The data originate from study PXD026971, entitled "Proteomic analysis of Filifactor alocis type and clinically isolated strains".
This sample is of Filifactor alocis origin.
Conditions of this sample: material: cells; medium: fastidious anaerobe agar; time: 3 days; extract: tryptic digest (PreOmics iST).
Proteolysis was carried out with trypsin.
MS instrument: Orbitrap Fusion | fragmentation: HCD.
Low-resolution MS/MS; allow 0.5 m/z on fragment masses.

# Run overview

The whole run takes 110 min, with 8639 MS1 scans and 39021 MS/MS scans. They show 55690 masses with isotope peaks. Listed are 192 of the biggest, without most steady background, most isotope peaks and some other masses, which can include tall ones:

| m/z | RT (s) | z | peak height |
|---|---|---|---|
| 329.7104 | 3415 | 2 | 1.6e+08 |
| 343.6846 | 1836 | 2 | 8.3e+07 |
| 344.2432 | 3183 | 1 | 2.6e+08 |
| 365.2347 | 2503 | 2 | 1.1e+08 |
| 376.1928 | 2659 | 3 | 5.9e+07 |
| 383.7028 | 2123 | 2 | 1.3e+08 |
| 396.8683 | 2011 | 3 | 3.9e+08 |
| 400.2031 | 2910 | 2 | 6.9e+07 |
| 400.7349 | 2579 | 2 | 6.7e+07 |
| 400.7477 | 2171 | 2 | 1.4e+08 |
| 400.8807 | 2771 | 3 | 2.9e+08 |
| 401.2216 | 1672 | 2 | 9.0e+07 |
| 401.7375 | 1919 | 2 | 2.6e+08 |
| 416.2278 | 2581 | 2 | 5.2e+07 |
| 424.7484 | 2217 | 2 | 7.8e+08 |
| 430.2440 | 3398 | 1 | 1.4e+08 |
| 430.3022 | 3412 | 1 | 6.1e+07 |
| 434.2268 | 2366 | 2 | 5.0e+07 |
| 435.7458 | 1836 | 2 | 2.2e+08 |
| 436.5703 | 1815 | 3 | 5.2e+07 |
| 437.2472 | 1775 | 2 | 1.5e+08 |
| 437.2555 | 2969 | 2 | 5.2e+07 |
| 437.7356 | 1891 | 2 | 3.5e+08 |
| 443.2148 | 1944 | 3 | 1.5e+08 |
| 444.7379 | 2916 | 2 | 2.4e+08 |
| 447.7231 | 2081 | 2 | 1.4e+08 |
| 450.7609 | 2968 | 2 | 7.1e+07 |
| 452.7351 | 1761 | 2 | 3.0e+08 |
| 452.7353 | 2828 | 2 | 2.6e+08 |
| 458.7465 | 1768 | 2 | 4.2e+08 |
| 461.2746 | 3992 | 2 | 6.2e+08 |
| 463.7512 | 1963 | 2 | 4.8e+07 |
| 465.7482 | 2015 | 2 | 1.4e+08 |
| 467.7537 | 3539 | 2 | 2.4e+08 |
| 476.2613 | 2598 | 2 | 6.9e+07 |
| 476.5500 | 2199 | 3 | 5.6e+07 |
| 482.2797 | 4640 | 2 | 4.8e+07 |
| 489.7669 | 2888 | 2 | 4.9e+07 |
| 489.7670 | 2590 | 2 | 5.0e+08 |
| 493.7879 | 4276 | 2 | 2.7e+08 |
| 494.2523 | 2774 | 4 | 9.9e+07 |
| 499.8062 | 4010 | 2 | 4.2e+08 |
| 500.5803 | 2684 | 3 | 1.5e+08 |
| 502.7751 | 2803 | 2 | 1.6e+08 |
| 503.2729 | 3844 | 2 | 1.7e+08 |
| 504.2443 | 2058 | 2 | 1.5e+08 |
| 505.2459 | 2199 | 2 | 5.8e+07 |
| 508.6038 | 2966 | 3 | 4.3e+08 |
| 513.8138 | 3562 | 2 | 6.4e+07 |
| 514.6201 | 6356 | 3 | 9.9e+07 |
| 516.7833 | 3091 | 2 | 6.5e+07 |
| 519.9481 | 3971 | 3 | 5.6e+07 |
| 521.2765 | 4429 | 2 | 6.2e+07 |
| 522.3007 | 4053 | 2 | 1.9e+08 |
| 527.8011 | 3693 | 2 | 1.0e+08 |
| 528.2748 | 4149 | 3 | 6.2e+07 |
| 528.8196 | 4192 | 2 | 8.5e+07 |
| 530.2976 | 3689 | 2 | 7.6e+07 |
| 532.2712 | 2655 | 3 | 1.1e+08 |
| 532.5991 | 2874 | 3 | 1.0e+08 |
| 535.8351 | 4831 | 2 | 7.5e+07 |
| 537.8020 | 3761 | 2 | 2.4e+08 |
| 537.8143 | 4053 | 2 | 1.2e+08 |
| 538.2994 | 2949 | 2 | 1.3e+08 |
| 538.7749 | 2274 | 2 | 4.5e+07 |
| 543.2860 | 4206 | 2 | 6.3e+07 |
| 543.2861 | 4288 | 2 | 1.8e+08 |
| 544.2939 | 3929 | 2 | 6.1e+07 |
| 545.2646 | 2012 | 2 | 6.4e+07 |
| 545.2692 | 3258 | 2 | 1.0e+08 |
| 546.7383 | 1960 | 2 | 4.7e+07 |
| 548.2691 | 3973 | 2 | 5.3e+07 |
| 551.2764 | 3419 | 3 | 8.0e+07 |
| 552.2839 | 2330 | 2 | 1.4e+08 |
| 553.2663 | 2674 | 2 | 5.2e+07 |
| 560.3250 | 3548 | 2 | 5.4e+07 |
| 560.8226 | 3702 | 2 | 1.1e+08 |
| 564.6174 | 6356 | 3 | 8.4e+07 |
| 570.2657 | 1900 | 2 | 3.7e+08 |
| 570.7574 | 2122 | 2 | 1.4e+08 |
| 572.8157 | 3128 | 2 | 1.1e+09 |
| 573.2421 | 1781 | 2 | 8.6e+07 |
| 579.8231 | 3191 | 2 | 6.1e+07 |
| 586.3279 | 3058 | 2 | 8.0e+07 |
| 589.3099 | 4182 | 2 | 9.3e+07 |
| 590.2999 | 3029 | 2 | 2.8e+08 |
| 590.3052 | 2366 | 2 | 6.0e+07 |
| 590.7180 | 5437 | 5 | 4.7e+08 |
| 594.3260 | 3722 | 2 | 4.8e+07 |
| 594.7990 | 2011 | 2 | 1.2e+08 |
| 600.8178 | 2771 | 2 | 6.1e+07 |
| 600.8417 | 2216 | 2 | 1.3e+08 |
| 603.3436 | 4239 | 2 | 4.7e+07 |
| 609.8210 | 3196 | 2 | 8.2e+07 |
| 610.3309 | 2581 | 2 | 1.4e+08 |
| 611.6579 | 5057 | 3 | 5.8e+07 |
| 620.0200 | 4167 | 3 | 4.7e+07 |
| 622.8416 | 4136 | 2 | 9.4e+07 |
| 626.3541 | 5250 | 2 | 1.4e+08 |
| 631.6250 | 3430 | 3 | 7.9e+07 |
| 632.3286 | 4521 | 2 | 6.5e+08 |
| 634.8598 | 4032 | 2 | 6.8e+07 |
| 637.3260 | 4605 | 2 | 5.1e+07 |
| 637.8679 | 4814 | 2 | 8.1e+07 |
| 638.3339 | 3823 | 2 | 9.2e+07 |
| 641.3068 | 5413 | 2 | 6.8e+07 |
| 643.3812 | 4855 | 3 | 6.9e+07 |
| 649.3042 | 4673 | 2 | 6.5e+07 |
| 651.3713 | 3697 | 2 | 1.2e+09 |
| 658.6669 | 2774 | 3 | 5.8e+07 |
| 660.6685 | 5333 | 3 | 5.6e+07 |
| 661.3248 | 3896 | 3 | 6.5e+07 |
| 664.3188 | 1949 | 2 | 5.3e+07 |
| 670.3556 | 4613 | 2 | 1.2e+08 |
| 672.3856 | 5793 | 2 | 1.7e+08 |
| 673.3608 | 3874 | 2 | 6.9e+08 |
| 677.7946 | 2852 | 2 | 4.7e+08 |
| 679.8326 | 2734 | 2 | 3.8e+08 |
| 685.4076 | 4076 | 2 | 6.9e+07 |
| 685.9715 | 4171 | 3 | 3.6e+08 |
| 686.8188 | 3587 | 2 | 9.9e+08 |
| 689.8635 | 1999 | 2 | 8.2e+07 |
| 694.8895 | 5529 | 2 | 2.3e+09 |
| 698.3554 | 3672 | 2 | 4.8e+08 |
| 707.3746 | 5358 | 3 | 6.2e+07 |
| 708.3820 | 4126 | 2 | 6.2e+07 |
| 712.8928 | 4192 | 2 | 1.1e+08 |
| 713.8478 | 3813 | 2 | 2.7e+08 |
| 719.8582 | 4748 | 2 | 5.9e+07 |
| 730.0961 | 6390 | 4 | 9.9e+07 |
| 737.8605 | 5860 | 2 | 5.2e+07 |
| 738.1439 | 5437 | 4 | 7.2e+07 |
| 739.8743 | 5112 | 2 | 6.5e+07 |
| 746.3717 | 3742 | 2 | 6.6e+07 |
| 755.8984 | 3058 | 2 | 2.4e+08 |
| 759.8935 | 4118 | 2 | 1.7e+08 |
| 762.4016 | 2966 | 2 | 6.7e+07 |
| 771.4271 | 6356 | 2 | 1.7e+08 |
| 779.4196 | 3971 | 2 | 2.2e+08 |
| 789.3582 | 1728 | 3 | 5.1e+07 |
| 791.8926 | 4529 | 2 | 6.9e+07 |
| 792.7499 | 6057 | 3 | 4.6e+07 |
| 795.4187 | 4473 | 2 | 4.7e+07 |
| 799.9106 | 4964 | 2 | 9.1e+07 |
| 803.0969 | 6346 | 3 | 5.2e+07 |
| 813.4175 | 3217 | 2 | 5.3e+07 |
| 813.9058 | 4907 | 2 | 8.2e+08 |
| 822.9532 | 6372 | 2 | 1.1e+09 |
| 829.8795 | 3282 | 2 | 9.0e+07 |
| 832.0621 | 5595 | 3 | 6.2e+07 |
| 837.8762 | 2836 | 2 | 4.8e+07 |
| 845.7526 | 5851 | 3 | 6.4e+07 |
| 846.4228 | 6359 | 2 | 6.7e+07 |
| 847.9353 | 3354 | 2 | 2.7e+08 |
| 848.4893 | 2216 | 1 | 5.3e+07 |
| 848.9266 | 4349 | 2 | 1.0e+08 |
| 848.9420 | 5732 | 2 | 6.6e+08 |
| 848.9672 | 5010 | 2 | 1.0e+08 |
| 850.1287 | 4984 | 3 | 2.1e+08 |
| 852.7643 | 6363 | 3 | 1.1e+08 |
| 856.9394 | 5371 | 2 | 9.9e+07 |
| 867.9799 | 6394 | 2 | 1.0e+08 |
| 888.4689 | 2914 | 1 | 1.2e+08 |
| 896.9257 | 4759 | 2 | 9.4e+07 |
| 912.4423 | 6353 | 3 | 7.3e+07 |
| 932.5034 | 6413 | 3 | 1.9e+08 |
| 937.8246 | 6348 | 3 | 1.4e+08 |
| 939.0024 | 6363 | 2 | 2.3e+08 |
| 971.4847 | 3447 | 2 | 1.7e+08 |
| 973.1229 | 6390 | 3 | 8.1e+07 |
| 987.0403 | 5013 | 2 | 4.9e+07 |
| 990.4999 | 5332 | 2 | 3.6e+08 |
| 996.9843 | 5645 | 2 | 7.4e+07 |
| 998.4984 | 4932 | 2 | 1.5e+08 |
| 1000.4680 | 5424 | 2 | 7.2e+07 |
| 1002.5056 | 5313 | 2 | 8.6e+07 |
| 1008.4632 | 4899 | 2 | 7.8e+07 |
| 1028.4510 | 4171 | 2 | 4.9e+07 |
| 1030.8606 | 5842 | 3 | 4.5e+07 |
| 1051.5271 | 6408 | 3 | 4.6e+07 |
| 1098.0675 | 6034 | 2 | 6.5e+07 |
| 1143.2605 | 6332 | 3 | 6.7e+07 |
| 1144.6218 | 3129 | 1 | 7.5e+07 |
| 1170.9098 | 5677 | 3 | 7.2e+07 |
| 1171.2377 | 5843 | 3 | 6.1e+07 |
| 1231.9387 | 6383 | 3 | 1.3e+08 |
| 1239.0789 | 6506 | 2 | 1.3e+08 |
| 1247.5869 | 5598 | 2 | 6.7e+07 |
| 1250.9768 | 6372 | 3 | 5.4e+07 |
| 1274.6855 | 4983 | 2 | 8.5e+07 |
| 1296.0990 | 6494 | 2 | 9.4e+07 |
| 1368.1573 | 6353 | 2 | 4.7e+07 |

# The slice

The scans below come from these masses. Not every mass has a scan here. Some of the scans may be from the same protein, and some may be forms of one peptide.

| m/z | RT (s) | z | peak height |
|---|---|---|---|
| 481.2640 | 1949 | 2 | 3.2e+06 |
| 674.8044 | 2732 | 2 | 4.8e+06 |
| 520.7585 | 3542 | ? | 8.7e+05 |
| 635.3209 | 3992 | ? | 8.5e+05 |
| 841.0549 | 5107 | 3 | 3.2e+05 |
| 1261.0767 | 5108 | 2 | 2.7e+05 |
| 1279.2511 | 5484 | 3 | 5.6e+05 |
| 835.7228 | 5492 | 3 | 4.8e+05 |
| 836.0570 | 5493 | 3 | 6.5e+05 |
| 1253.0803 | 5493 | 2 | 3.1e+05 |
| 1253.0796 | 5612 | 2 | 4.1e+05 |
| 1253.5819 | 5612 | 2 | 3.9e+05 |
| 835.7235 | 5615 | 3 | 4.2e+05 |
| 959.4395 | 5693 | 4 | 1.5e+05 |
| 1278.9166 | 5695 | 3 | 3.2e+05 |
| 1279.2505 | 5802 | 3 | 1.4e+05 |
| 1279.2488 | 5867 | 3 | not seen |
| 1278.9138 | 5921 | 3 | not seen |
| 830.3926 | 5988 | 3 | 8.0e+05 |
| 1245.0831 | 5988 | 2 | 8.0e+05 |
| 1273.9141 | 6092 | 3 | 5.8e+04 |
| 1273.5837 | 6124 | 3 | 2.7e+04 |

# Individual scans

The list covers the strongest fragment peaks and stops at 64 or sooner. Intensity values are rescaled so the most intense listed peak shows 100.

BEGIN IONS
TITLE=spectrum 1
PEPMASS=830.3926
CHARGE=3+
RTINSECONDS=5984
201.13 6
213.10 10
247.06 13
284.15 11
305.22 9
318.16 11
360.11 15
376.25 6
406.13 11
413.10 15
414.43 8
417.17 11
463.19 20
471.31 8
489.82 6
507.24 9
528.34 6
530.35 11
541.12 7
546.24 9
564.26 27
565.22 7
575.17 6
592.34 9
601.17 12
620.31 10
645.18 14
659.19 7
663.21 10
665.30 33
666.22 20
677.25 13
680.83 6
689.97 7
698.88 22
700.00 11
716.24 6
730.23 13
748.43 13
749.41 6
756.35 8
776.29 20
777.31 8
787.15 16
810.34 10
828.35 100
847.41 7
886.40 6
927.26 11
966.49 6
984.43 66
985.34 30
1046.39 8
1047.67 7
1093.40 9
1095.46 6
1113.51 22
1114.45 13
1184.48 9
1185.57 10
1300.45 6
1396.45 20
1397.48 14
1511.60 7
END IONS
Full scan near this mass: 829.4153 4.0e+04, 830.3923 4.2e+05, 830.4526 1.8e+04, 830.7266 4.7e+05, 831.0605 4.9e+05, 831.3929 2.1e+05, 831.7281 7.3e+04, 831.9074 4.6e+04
Ions assigned:
y8: 828.35
y10: 984.43
y7: 665.30
y10+i: 985.34
y6: 564.26
y14(2+): 698.88
y11: 1113.51
y5: 463.19
b7: 776.29
b3: 360.11
b2: 247.06
y11+i: 1114.45
b6: 677.25
y4: 406.13
b5: 620.31
y8-H2O: 810.34
y6-H2O: 546.24
y3: 305.22
y12: 1184.48
b4: 507.24
b10: 1093.40
y15(2+): 756.35
b7+i: 777.31
b6-H2O: 659.19
b8: 847.41
y14-H2O(2+): 689.97
y6+i: 565.22
y15: 1511.60
b9(2+): 489.82
y2-NH3: 201.13
y10-H2O: 966.49
y11-H2O: 1095.46
ID: MDLFLGVAMDPDAEGVYTTGTSAK [0.99]
From: Uncharacterized protein (HMPREF0389_00797, D6GQ22)

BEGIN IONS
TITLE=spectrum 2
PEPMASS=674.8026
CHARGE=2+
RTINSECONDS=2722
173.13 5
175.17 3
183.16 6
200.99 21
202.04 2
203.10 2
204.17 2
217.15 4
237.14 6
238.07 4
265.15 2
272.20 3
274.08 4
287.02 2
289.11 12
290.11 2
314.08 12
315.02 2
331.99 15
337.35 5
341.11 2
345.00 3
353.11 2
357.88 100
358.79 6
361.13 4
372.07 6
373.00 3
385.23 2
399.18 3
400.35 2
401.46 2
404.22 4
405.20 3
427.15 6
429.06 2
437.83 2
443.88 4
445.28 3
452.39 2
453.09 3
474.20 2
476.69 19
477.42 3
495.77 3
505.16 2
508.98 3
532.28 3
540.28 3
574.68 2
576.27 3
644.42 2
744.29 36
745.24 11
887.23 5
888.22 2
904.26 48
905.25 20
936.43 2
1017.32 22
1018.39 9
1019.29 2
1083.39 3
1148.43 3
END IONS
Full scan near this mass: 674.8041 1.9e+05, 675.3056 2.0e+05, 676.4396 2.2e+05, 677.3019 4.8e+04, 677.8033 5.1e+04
Ions assigned:
y8: 904.26
y7: 744.29
y9: 1017.32
b2: 200.99
y8+i: 905.25
b3: 331.99
b3-H2O: 314.08
y2: 289.11
y7+i: 745.24
y9+i: 1018.39
b4-H2O: 427.15
y8-NH3: 887.23
a2: 173.13
y3: 404.22
b4: 445.28
y5: 576.27
y10: 1148.43
y1: 175.17
y4: 505.16
y8-NH3+i: 888.22
ID: EAMLC[Carbamidomethyl]APATDNR [0.99]
From: Uncharacterized protein (HMPREF0389_00797, D6GQ22)

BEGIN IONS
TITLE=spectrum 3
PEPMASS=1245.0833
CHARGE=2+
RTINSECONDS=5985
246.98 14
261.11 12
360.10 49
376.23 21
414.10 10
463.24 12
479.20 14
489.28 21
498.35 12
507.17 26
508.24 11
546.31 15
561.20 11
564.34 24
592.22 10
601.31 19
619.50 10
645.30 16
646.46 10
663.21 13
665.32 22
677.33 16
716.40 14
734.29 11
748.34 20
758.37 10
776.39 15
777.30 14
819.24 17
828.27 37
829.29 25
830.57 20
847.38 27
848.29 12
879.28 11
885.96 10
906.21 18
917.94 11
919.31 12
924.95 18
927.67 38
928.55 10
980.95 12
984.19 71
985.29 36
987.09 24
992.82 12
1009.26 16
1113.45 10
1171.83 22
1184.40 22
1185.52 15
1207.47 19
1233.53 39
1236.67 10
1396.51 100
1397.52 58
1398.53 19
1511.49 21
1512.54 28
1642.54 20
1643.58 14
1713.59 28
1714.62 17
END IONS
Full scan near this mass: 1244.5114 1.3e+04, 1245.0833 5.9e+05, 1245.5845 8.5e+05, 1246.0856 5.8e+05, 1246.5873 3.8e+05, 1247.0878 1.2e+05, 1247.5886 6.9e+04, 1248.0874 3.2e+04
Same neutral mass as scan 1, in a different charge state and at about the same time. Shared peaks include that scan's y5, y6, y7, y8, y10, y11, y12 and y15.
Ions assigned:
y14: 1396.51
y10: 984.19
y14+i: 1397.52
b3: 360.10
y9: 927.67
y8: 828.27
y10+i: 985.29
y17: 1713.59
b8: 847.38
b4: 507.17
y6: 564.34
y7: 665.32
y12: 1184.40
y15: 1511.49
b4-H2O: 489.28
a7: 748.34
y16: 1642.54
y17+i: 1714.62
a8: 819.24
b6: 677.33
y12+i: 1185.52
b7: 776.39
a4: 479.20
b2: 246.98
y5: 463.24
b8+i: 848.29
b4+i: 508.24
b7-H2O: 758.37
a5: 592.22
y11: 1113.45
y9+i: 928.55
ID: MDLFLGVAMDPDAEGVYTTGTSAK [0.99]
From: Uncharacterized protein (HMPREF0389_00797, D6GQ22)

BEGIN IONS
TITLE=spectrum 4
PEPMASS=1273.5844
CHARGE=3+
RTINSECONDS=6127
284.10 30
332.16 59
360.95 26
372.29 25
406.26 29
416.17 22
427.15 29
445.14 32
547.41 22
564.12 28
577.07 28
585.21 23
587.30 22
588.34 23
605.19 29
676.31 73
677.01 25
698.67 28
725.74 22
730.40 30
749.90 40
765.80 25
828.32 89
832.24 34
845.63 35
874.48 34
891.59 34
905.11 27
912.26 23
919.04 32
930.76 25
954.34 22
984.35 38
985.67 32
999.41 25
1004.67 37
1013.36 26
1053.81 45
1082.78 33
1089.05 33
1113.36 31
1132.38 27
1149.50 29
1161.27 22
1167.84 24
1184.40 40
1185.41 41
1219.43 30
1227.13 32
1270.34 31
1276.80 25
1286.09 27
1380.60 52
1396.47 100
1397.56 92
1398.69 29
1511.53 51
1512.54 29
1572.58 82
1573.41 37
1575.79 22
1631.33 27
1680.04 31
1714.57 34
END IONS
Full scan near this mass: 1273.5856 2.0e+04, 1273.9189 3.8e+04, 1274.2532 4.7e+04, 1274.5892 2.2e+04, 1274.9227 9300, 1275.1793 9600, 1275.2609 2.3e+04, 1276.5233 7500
Relative to scan 1, this peptide measures about 1329.58 Da heavier. Recurring here: scan 1's y4, y6, y8, y10, y11, y12, y14(2+) and y15.
Ions assigned:
y14: 1396.47
y14+i: 1397.56
y8: 828.32
y30(2+): 1572.58
b6: 676.31
b3: 332.16
y26(2+): 1380.60
y15: 1511.53
b19(2+): 1053.81
y12: 1184.40
y10: 984.35
b15(2+): 845.63
b20(2+): 1089.05
b4: 445.14
b16(2+): 919.04
y11: 1113.36
b4-H2O: 427.15
y4: 406.26
b5: 605.19
y15+i: 1512.54
y14(2+): 698.67
a5: 577.07
y6: 564.12
ID: EAMLC[Carbamidomethyl]APATDNRMDLFLGVAMDPDAEGVYTTGTSAK [0.90]
From: Uncharacterized protein (HMPREF0389_00797, D6GQ22)

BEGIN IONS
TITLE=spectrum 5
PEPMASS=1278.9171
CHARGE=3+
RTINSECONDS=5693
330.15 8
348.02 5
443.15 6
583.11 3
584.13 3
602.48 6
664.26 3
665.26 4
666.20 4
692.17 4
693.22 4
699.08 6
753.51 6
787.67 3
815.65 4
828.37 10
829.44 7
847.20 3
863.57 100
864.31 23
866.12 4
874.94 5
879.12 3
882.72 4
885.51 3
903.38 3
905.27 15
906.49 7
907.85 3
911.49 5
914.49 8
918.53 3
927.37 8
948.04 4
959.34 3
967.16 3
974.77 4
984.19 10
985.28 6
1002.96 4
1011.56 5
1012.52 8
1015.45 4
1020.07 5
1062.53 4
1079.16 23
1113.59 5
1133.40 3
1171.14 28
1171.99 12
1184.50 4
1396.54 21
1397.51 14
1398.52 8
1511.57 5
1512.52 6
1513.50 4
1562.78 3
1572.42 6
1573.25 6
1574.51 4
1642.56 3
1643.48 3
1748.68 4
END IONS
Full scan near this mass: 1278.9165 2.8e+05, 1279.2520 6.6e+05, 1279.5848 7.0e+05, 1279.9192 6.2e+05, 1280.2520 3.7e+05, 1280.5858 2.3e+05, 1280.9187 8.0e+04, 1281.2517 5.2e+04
Compared with scan 4, the neutral mass is about 16.00 Da heavier. Recurring here: scan 4's y8, y10, y12, y14, y15 and y30(2+). Shifted by that mass: that scan's b3 to 348.02, b6 to 692.17.
Ions assigned:
y14: 1396.54
y14+i: 1397.51
y10: 984.19
y8: 828.37
y9: 927.37
y8+i: 829.44
b4-H2O: 443.15
y10+i: 985.28
y30(2+): 1572.42
y15+i: 1512.52
b3: 348.02
y15: 1511.57
b6: 692.17
y12: 1184.50
y7: 665.26
b14-H2O: 1574.51
y16: 1642.56
y16+i: 1643.48
ID: EAM[Oxidation]LC[Carbamidomethyl]APATDNRMDLFLGVAMDPDAEGVYTTGTSAK [0.90]
From: Uncharacterized protein (HMPREF0389_00797, D6GQ22)

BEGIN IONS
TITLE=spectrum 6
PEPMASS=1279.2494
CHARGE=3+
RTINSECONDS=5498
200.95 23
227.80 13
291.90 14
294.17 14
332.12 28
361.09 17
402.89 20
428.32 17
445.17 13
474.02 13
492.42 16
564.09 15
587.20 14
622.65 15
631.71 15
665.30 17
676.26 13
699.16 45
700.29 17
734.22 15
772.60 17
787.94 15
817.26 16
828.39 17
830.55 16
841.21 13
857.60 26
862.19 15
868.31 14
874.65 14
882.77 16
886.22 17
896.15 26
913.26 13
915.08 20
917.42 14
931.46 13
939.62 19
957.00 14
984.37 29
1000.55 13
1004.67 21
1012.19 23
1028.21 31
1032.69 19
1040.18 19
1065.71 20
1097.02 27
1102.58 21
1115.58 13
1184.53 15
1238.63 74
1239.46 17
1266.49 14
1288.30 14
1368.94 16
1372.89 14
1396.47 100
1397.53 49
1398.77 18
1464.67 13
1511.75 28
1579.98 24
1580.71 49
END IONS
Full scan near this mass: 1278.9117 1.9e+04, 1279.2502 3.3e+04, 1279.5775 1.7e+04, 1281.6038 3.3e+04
Ions assigned:
y14: 1396.47
y30(2+): 1580.71
y14+i: 1397.53
y14(2+): 699.16
y10: 984.37
b3: 332.12
y15: 1511.75
b20(2+): 1097.02
y17(2+): 857.60
b18(2+): 1012.19
b2: 200.95
y21(2+): 1065.71
y7: 665.30
y8: 828.39
y12: 1184.53
y6: 564.09
b5-H2O: 587.20
b6: 676.26
b4: 445.17
ID: EAMLC[Carbamidomethyl]APATDNRM[Oxidation]DLFLGVAMDPDAEGVYTTGTSAK via the M+1 peak [0.65] / EAMLC[Carbamidomethyl]APATDN[Deamidated]RM[Oxidation]DLFLGVAMDPDAEGVYTTGTSAK [0.10] / EAMLC[Carbamidomethyl]APATDN[Deamidated]RMDLFLGVAM[Oxidation]DPDAEGVYTTGTSAK [0.05]
From: Uncharacterized protein (HMPREF0389_00797, D6GQ22)

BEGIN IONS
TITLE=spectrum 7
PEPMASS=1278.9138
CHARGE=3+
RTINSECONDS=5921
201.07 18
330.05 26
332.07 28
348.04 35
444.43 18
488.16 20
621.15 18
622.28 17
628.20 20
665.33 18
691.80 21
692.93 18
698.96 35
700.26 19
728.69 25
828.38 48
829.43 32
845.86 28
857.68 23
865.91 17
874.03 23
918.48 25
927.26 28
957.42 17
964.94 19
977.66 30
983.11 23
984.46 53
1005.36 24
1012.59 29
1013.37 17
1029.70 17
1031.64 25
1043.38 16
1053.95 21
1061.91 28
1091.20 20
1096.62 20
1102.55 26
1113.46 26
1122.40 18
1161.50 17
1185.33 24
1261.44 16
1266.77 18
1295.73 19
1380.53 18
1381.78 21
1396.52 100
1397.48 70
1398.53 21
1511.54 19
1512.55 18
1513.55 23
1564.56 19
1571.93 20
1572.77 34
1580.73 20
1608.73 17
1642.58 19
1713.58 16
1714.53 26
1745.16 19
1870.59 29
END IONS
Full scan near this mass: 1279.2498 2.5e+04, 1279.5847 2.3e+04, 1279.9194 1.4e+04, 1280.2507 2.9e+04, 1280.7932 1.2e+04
Same precursor as scan 5, but 4 min later. Recurring here: that scan's b3, y7, y8, y10, y14, y15 and y16.
Ions assigned:
y14: 1396.52
y14+i: 1397.48
y10: 984.46
y8: 828.38
y14(2+): 698.96
b3: 348.04
y8+i: 829.43
y9 or b16(2+): 927.26
b19(2+): 1061.91
b3-H2O: 330.05
y11: 1113.46
a14: 1564.56
y16: 1642.58
y15: 1511.54
y15+i: 1512.55
b5: 621.15
y26(2+): 1380.53
y7: 665.33
b2 or y2-NH3: 201.07
y22(2+): 1122.40
y17: 1713.58
ID: EAM[Oxidation]LC[Carbamidomethyl]APATDNRMDLFLGVAMDPDAEGVYTTGTSAK [0.90]
From: Uncharacterized protein (HMPREF0389_00797, D6GQ22)

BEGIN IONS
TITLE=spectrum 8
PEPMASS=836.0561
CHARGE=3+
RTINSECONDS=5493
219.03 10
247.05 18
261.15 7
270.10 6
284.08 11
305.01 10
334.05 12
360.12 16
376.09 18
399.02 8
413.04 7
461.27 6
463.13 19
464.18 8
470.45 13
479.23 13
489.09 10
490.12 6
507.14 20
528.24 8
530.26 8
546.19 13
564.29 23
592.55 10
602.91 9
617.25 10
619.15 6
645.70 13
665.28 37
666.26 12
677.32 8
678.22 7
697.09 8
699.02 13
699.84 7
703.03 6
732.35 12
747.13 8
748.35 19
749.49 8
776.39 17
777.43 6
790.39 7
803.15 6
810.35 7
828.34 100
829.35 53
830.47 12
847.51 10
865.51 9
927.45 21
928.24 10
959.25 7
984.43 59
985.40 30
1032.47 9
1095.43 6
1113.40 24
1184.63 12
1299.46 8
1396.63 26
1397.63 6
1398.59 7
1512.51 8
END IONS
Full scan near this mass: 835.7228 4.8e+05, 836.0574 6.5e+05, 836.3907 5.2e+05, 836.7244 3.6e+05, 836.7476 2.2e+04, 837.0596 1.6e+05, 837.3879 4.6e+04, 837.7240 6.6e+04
Ions assigned:
y8: 828.34
y10: 984.43
y8+i: 829.35
y7: 665.28
y10+i: 985.40
y14: 1396.63
y11: 1113.40
y6: 564.29
y9: 927.45
b4: 507.14
a7: 748.35
y5: 463.13
b2: 247.05
b7: 776.39
b3: 360.12
y14(2+): 699.02
a4: 479.23
y7+i: 666.26
y12: 1184.63
b8: 847.51
a2: 219.03
b4-H2O: 489.09
y3: 305.01
y17(2+): 865.51
y13: 1299.46
b13(2+): 697.09
b6: 677.32
y8-H2O: 810.35
y14+i: 1397.63
b7+i: 777.43
y11-H2O: 1095.43
ID: MDLFLGVAM[Oxidation]DPDAEGVYTTGTSAK via the M+1 peak [0.99]
From: Uncharacterized protein (HMPREF0389_00797, D6GQ22)

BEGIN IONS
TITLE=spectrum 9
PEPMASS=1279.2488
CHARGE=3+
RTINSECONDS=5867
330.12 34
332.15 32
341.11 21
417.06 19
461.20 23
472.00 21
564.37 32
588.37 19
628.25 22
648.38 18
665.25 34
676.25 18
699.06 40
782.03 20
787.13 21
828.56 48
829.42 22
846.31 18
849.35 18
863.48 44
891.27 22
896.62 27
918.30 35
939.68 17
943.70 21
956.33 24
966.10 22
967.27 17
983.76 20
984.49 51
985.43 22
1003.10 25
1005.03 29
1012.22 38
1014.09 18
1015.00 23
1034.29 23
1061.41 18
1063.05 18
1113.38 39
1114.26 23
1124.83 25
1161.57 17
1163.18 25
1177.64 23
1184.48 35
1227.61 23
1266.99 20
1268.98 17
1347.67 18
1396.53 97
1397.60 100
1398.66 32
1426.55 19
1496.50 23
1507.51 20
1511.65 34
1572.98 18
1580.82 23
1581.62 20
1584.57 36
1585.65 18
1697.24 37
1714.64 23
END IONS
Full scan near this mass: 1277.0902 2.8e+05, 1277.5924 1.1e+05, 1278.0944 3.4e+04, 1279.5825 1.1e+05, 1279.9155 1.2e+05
Ions assigned:
y14+i: 1397.60
y14: 1396.53
y10: 984.49
y8: 828.56
y14(2+): 699.06
y11: 1113.38
b18(2+): 1012.22
y12: 1184.48
y7: 665.25
y15: 1511.65
y6: 564.37
b3: 332.15
b18-H2O(2+): 1003.10
y11+i: 1114.26
y28(2+): 1496.50
y8+i: 829.42
y10+i: 985.43
b17(2+) or y20-NH3(2+): 983.76
b26(2+): 1426.55
y7-NH3 or a6: 648.38
b6: 676.25
b19(2+): 1061.41
b23(2+): 1268.98
ID: EAMLC[Carbamidomethyl]APATDNRM[Oxidation]DLFLGVAMDPDAEGVYTTGTSAK via the M+1 peak [0.40] / EAMLC[Carbamidomethyl]APATDN[Deamidated]RM[Oxidation]DLFLGVAMDPDAEGVYTTGTSAK [0.20] / EAMLC[Carbamidomethyl]APATDN[Deamidated]RMDLFLGVAM[Oxidation]DPDAEGVYTTGTSAK [0.10]
From: Uncharacterized protein (HMPREF0389_00797, D6GQ22), if the peptide is right

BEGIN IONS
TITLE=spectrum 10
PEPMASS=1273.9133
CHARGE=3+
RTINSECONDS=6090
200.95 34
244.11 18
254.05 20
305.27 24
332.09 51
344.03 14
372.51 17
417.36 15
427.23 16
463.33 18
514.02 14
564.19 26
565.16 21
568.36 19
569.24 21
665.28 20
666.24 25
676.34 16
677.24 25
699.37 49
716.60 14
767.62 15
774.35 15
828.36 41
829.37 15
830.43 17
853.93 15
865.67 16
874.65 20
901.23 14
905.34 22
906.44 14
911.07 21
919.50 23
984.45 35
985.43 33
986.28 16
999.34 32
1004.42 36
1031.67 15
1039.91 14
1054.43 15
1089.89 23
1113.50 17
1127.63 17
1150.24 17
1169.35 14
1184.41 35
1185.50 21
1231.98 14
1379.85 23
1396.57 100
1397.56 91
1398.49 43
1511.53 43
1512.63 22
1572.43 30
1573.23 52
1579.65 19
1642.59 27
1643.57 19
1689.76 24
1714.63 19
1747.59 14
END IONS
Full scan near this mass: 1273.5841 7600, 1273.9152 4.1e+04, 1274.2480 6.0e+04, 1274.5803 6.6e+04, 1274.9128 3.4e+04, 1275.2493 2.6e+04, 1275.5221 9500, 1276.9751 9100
Against scan 4, this peptide measures about 0.99 Da heavier. Recurring here: that scan's b16(2+), y6, y8, y10, y11, y12, y14 and y15.
Ions assigned:
y14: 1396.57
y14+i: 1397.56
b3: 332.09
y15: 1511.53
y8: 828.36
b18(2+): 1004.42
y12: 1184.41
y10: 984.45
b2: 200.95
y16: 1642.59
y6: 564.19
b12(2+): 666.24
b16(2+): 919.50
b20(2+): 1089.89
y15+i: 1512.63
y12+i: 1185.50
y7: 665.28
y16+i: 1643.57
y11: 1113.50
y8+i: 829.37
b19(2+): 1054.43
ID: EAMLC[Carbamidomethyl]APATDN[Deamidated]RMDLFLGVAMDPDAEGVYTTGTSAK [0.55]
From: Uncharacterized protein (HMPREF0389_00797, D6GQ22), if the peptide is right

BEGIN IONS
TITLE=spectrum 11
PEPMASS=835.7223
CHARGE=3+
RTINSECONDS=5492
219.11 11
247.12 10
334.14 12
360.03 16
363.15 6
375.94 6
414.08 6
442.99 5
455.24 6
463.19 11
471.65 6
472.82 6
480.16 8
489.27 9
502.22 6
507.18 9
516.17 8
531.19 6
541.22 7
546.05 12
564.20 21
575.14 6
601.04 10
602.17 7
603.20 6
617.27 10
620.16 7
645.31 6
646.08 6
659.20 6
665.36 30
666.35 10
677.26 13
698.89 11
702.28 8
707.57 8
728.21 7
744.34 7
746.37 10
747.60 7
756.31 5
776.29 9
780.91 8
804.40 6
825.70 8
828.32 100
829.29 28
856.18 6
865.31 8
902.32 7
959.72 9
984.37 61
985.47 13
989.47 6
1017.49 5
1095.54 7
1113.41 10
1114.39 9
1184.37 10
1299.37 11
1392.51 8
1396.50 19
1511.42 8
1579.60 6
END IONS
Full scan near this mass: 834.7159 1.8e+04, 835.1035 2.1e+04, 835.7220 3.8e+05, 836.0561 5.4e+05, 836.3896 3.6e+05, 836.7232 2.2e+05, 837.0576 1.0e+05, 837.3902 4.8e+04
Relative to scan 1, the neutral mass is about 15.99 Da heavier. Recurring here: scan 1's y6, y7, y8, y10, y11, y12, y14(2+) and y15(2+).
Ions assigned:
y8: 828.32
y10: 984.37
y7: 665.36
y8+i: 829.29
y6: 564.20
y14: 1396.50
b3: 360.03
y10+i: 985.47
b6: 677.26
y14(2+): 698.89
y5: 463.19
y13: 1299.37
a2: 219.11
y12: 1184.37
b2: 247.12
y11: 1113.41
y7+i: 666.35
b4: 507.18
b7: 776.29
y17(2+): 865.31
b15-H2O(2+): 780.91
b13: 1392.51
b5: 620.16
b6-H2O: 659.20
y15(2+): 756.31
ID: MDLFLGVAM[Oxidation]DPDAEGVYTTGTSAK [0.99]
From: Uncharacterized protein (HMPREF0389_00797, D6GQ22)

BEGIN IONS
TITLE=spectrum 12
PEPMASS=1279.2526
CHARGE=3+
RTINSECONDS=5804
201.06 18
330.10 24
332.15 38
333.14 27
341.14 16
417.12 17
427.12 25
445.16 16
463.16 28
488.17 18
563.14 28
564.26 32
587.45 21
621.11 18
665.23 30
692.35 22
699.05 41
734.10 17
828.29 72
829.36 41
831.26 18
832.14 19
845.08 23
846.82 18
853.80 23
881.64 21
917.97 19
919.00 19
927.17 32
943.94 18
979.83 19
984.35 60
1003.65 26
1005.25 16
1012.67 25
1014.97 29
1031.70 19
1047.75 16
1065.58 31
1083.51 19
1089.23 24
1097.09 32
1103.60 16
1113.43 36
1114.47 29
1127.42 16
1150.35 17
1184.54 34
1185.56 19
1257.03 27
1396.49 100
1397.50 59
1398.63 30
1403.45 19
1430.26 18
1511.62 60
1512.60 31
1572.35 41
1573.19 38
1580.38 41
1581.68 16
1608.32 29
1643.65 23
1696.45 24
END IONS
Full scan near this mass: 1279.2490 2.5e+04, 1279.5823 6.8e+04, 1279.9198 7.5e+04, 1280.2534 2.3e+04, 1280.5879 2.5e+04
Ions assigned:
y14: 1396.49
y8: 828.29
y15: 1511.62
y10: 984.35
y14+i: 1397.50
y30(2+): 1572.35
y14(2+): 699.05
y8+i: 829.36
y11: 1113.43
y12: 1184.54
b20(2+): 1097.09
y6: 564.26
y21(2+): 1065.58
y15+i: 1512.60
y7: 665.23
y11+i: 1114.47
y5: 463.16
b3-H2O: 330.10
b15(2+): 853.80
y12+i: 1185.56
b5: 621.11
b2 or y2-NH3: 201.06
y5-H2O: 445.16
ID: EAM[Oxidation]LC[Carbamidomethyl]APATDNRMDLFLGVAMDPDAEGVYTTGTSAK via the M+1 peak [0.75] / EAMLC[Carbamidomethyl]APATDN[Deamidated]RM[Oxidation]DLFLGVAMDPDAEGVYTTGTSAK [0.10]
From: Uncharacterized protein (HMPREF0389_00797, D6GQ22)

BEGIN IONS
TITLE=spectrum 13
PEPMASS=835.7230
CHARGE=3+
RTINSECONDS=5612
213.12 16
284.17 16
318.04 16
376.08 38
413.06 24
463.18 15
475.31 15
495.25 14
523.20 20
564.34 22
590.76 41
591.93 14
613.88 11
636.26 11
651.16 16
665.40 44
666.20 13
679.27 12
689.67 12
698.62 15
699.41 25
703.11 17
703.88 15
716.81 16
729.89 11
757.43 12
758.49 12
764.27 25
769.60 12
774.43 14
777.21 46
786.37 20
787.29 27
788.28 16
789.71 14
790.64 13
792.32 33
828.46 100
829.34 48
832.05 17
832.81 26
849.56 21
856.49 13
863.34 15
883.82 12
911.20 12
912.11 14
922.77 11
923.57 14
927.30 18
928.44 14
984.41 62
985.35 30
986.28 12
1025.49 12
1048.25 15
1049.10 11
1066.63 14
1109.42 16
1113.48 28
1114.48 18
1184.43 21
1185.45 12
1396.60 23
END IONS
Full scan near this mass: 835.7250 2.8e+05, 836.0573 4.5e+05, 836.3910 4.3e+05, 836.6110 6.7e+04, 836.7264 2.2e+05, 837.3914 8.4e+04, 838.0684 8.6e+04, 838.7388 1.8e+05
The same precursor as scan 11, but 2 min later. A modification may sit on another residue here, which would move the fragments between the two sites. Shared peaks include that scan's y5, y6, y7, y8, y10, y11, y12 and y14.
Ions assigned:
y8: 828.46
y10: 984.41
y8+i: 829.34
y7: 665.40
b3: 376.08
b7: 792.32
y10+i: 985.35
y11: 1113.48
y14: 1396.60
y6: 564.34
y12: 1184.43
b4: 523.20
y11+i: 1114.48
y9: 927.30
b10: 1109.42
y5: 463.18
b8: 863.34
b15(2+): 789.71
y7+i: 666.20
y12+i: 1185.45
b5: 636.26
ID: M[Oxidation]DLFLGVAMDPDAEGVYTTGTSAK [0.99]
From: Uncharacterized protein (HMPREF0389_00797, D6GQ22)

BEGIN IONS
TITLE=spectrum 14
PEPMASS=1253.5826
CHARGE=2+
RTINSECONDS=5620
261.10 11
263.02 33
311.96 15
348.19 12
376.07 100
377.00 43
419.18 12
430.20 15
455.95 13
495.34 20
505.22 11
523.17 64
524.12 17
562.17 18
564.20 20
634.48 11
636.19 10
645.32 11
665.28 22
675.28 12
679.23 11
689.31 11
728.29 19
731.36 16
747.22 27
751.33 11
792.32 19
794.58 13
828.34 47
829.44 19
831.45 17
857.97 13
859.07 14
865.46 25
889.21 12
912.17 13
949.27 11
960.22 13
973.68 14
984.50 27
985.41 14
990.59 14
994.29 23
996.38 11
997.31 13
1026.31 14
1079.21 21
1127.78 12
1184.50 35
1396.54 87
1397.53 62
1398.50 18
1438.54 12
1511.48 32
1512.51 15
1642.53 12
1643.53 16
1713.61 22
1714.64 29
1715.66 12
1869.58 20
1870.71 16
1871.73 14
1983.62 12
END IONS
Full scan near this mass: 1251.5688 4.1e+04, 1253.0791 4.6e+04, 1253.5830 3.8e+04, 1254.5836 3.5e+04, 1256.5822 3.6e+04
Ions assigned:
b3: 376.07
y14: 1396.54
b4: 523.17
y14+i: 1397.53
y8: 828.34
y12: 1184.50
b2: 263.02
y15: 1511.48
y15-H2O(2+): 747.22
y10: 984.50
b9: 994.29
y7: 665.28
y17: 1713.61
y6: 564.20
b7: 792.32
y8+i: 829.44
b4+i: 524.12
y15+i: 1512.51
y10+i: 985.41
b6-H2O: 675.28
y16: 1642.53
a3: 348.19
b4-H2O: 505.22
b5: 636.19
ID: M[Oxidation]DLFLGVAMDPDAEGVYTTGTSAK via the M+1 peak [0.99]
From: Uncharacterized protein (HMPREF0389_00797, D6GQ22)

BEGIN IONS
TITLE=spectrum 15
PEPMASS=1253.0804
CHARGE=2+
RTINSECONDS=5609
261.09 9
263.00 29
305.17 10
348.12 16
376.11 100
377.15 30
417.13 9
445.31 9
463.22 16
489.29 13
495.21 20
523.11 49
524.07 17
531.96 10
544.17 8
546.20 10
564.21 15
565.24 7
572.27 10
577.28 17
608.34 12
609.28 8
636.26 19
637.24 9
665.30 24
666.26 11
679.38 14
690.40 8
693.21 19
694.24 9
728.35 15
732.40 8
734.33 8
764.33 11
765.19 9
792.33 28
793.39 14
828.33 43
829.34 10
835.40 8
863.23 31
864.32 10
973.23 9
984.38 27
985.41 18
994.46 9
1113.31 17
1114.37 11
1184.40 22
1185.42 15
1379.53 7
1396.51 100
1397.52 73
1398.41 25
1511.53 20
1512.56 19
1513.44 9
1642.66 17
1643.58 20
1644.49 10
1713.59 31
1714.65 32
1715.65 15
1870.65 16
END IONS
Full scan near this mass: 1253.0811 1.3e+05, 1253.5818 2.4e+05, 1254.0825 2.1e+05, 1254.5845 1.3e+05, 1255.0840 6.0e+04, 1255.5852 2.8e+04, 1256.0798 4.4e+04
The same neutral mass as scan 13, in a different charge state and at about the same time. The peaks in common include scan 13's y5, y6, y7, y8, y10, y11, y12 and y14.
Ions assigned:
b3: 376.11
y14: 1396.51
y14+i: 1397.52
b4: 523.11
y8: 828.33
y17+i: 1714.65
y17: 1713.59
b8: 863.23
b3+i: 377.15
b2: 263.00
b7: 792.33
y10: 984.38
y7: 665.30
y12: 1184.40
y15: 1511.53
y16+i: 1643.58
a4: 495.21
y15+i: 1512.56
b5: 636.26
b6: 693.21
y10+i: 985.41
y11: 1113.31
b4+i: 524.07
y16: 1642.66
y5: 463.22
a3: 348.12
y6: 564.21
y12+i: 1185.42
b7+i: 793.39
a7: 764.33
y7+i: 666.26
y11+i: 1114.37
b8+i: 864.32
y3: 305.17
y8+i: 829.34
y6-H2O: 546.20
b6+i: 694.24
b9: 994.46
b5+i: 637.24
a8: 835.40
y6+i: 565.24
y14-NH3: 1379.53
ID: M[Oxidation]DLFLGVAMDPDAEGVYTTGTSAK [0.99]
From: Uncharacterized protein (HMPREF0389_00797, D6GQ22)

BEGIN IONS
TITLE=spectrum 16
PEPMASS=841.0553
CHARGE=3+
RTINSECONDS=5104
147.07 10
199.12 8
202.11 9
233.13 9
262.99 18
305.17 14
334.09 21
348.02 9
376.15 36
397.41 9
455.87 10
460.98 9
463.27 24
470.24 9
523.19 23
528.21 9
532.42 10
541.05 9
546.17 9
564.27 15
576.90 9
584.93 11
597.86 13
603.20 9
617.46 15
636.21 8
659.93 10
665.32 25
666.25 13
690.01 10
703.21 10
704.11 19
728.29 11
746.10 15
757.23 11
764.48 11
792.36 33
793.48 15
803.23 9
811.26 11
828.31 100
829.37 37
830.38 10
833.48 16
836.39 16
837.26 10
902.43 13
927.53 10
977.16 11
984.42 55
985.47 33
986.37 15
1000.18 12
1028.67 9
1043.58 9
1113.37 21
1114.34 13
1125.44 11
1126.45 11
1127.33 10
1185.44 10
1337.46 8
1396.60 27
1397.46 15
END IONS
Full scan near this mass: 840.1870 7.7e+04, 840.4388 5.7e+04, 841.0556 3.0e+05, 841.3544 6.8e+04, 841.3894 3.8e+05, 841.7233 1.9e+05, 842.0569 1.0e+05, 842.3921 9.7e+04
Relative to scan 13, the neutral mass is about 16.00 Da heavier. Shared peaks include that scan's y5, y6, y7, y8, y9, y10, y11 and y14. Moved by the same mass: scan 13's b10 to 1125.44.
Ions assigned:
y8: 828.31
y10: 984.42
y8+i: 829.37
b3: 376.15
y10+i: 985.47
b7: 792.36
y14: 1396.60
y7: 665.32
y5: 463.27
b4: 523.19
y11: 1113.37
b2: 262.99
y6: 564.27
y14+i: 1397.46
b7+i: 793.48
y3: 305.17
y11+i: 1114.34
y7+i: 666.25
y20(2+): 1000.18
b10: 1125.44
y1: 147.07
y9: 927.53
b5: 636.21
b12: 1337.46
ID: M[Oxidation]DLFLGVAM[Oxidation]DPDAEGVYTTGTSAK [0.99]
From: Uncharacterized protein (HMPREF0389_00797, D6GQ22)

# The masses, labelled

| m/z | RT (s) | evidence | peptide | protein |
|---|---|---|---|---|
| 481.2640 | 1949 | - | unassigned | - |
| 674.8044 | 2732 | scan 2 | EAMLC[Carbamidomethyl]APATDNR | Uncharacterized protein (D6GQ22) |
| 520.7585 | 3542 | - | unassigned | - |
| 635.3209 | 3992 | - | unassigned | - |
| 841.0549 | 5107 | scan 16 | M[Oxidation]DLFLGVAM[Oxidation]DPDAEGVYTTGTSAK | Uncharacterized protein (D6GQ22) |
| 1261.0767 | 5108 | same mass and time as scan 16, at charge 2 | M[Oxidation]DLFLGVAM[Oxidation]DPDAEGVYTTGTSAK | Uncharacterized protein (D6GQ22) |
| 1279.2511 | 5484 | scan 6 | EAMLC[Carbamidomethyl]APATDNRM[Oxidation]DLFLGVAMDPDAEGVYTTGTSAK via the M+1 peak (modification uncertain) | Uncharacterized protein (D6GQ22) |
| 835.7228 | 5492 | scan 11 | MDLFLGVAM[Oxidation]DPDAEGVYTTGTSAK | Uncharacterized protein (D6GQ22) |
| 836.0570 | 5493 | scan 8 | MDLFLGVAM[Oxidation]DPDAEGVYTTGTSAK via the M+1 peak | Uncharacterized protein (D6GQ22) |
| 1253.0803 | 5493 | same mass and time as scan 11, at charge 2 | MDLFLGVAM[Oxidation]DPDAEGVYTTGTSAK | Uncharacterized protein (D6GQ22) |
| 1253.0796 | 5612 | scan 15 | M[Oxidation]DLFLGVAMDPDAEGVYTTGTSAK | Uncharacterized protein (D6GQ22) |
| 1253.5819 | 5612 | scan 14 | M[Oxidation]DLFLGVAMDPDAEGVYTTGTSAK via the M+1 peak | Uncharacterized protein (D6GQ22) |
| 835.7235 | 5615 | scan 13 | M[Oxidation]DLFLGVAMDPDAEGVYTTGTSAK | Uncharacterized protein (D6GQ22) |
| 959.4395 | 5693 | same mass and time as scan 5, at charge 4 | EAM[Oxidation]LC[Carbamidomethyl]APATDNRMDLFLGVAMDPDAEGVYTTGTSAK | Uncharacterized protein (D6GQ22) |
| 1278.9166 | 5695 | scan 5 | EAM[Oxidation]LC[Carbamidomethyl]APATDNRMDLFLGVAMDPDAEGVYTTGTSAK | Uncharacterized protein (D6GQ22) |
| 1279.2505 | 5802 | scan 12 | EAM[Oxidation]LC[Carbamidomethyl]APATDNRMDLFLGVAMDPDAEGVYTTGTSAK via the M+1 peak (modification uncertain) | Uncharacterized protein (D6GQ22) |
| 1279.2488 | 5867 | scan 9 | EAMLC[Carbamidomethyl]APATDNRM[Oxidation]DLFLGVAMDPDAEGVYTTGTSAK via the M+1 peak (only a guess) | Uncharacterized protein (D6GQ22), if the peptide is right |
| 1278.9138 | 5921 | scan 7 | EAM[Oxidation]LC[Carbamidomethyl]APATDNRMDLFLGVAMDPDAEGVYTTGTSAK | Uncharacterized protein (D6GQ22) |
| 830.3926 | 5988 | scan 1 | MDLFLGVAMDPDAEGVYTTGTSAK | Uncharacterized protein (D6GQ22) |
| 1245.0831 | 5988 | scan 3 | MDLFLGVAMDPDAEGVYTTGTSAK | Uncharacterized protein (D6GQ22) |
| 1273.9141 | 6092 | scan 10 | EAMLC[Carbamidomethyl]APATDN[Deamidated]RMDLFLGVAMDPDAEGVYTTGTSAK (uncertain) | Uncharacterized protein (D6GQ22), if the peptide is right |
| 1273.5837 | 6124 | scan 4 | EAMLC[Carbamidomethyl]APATDNRMDLFLGVAMDPDAEGVYTTGTSAK | Uncharacterized protein (D6GQ22) |

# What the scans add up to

- Scans 1, 2, 3, 4, 5, 6, 7, 8, 11, 12, 13, 14, 15 and 16: 3 peptides of Uncharacterized protein (HMPREF0389_00797, D6GQ22). These scans cover residues 249-284 of its 326 residues. Scans 9 and 10 may belong here too.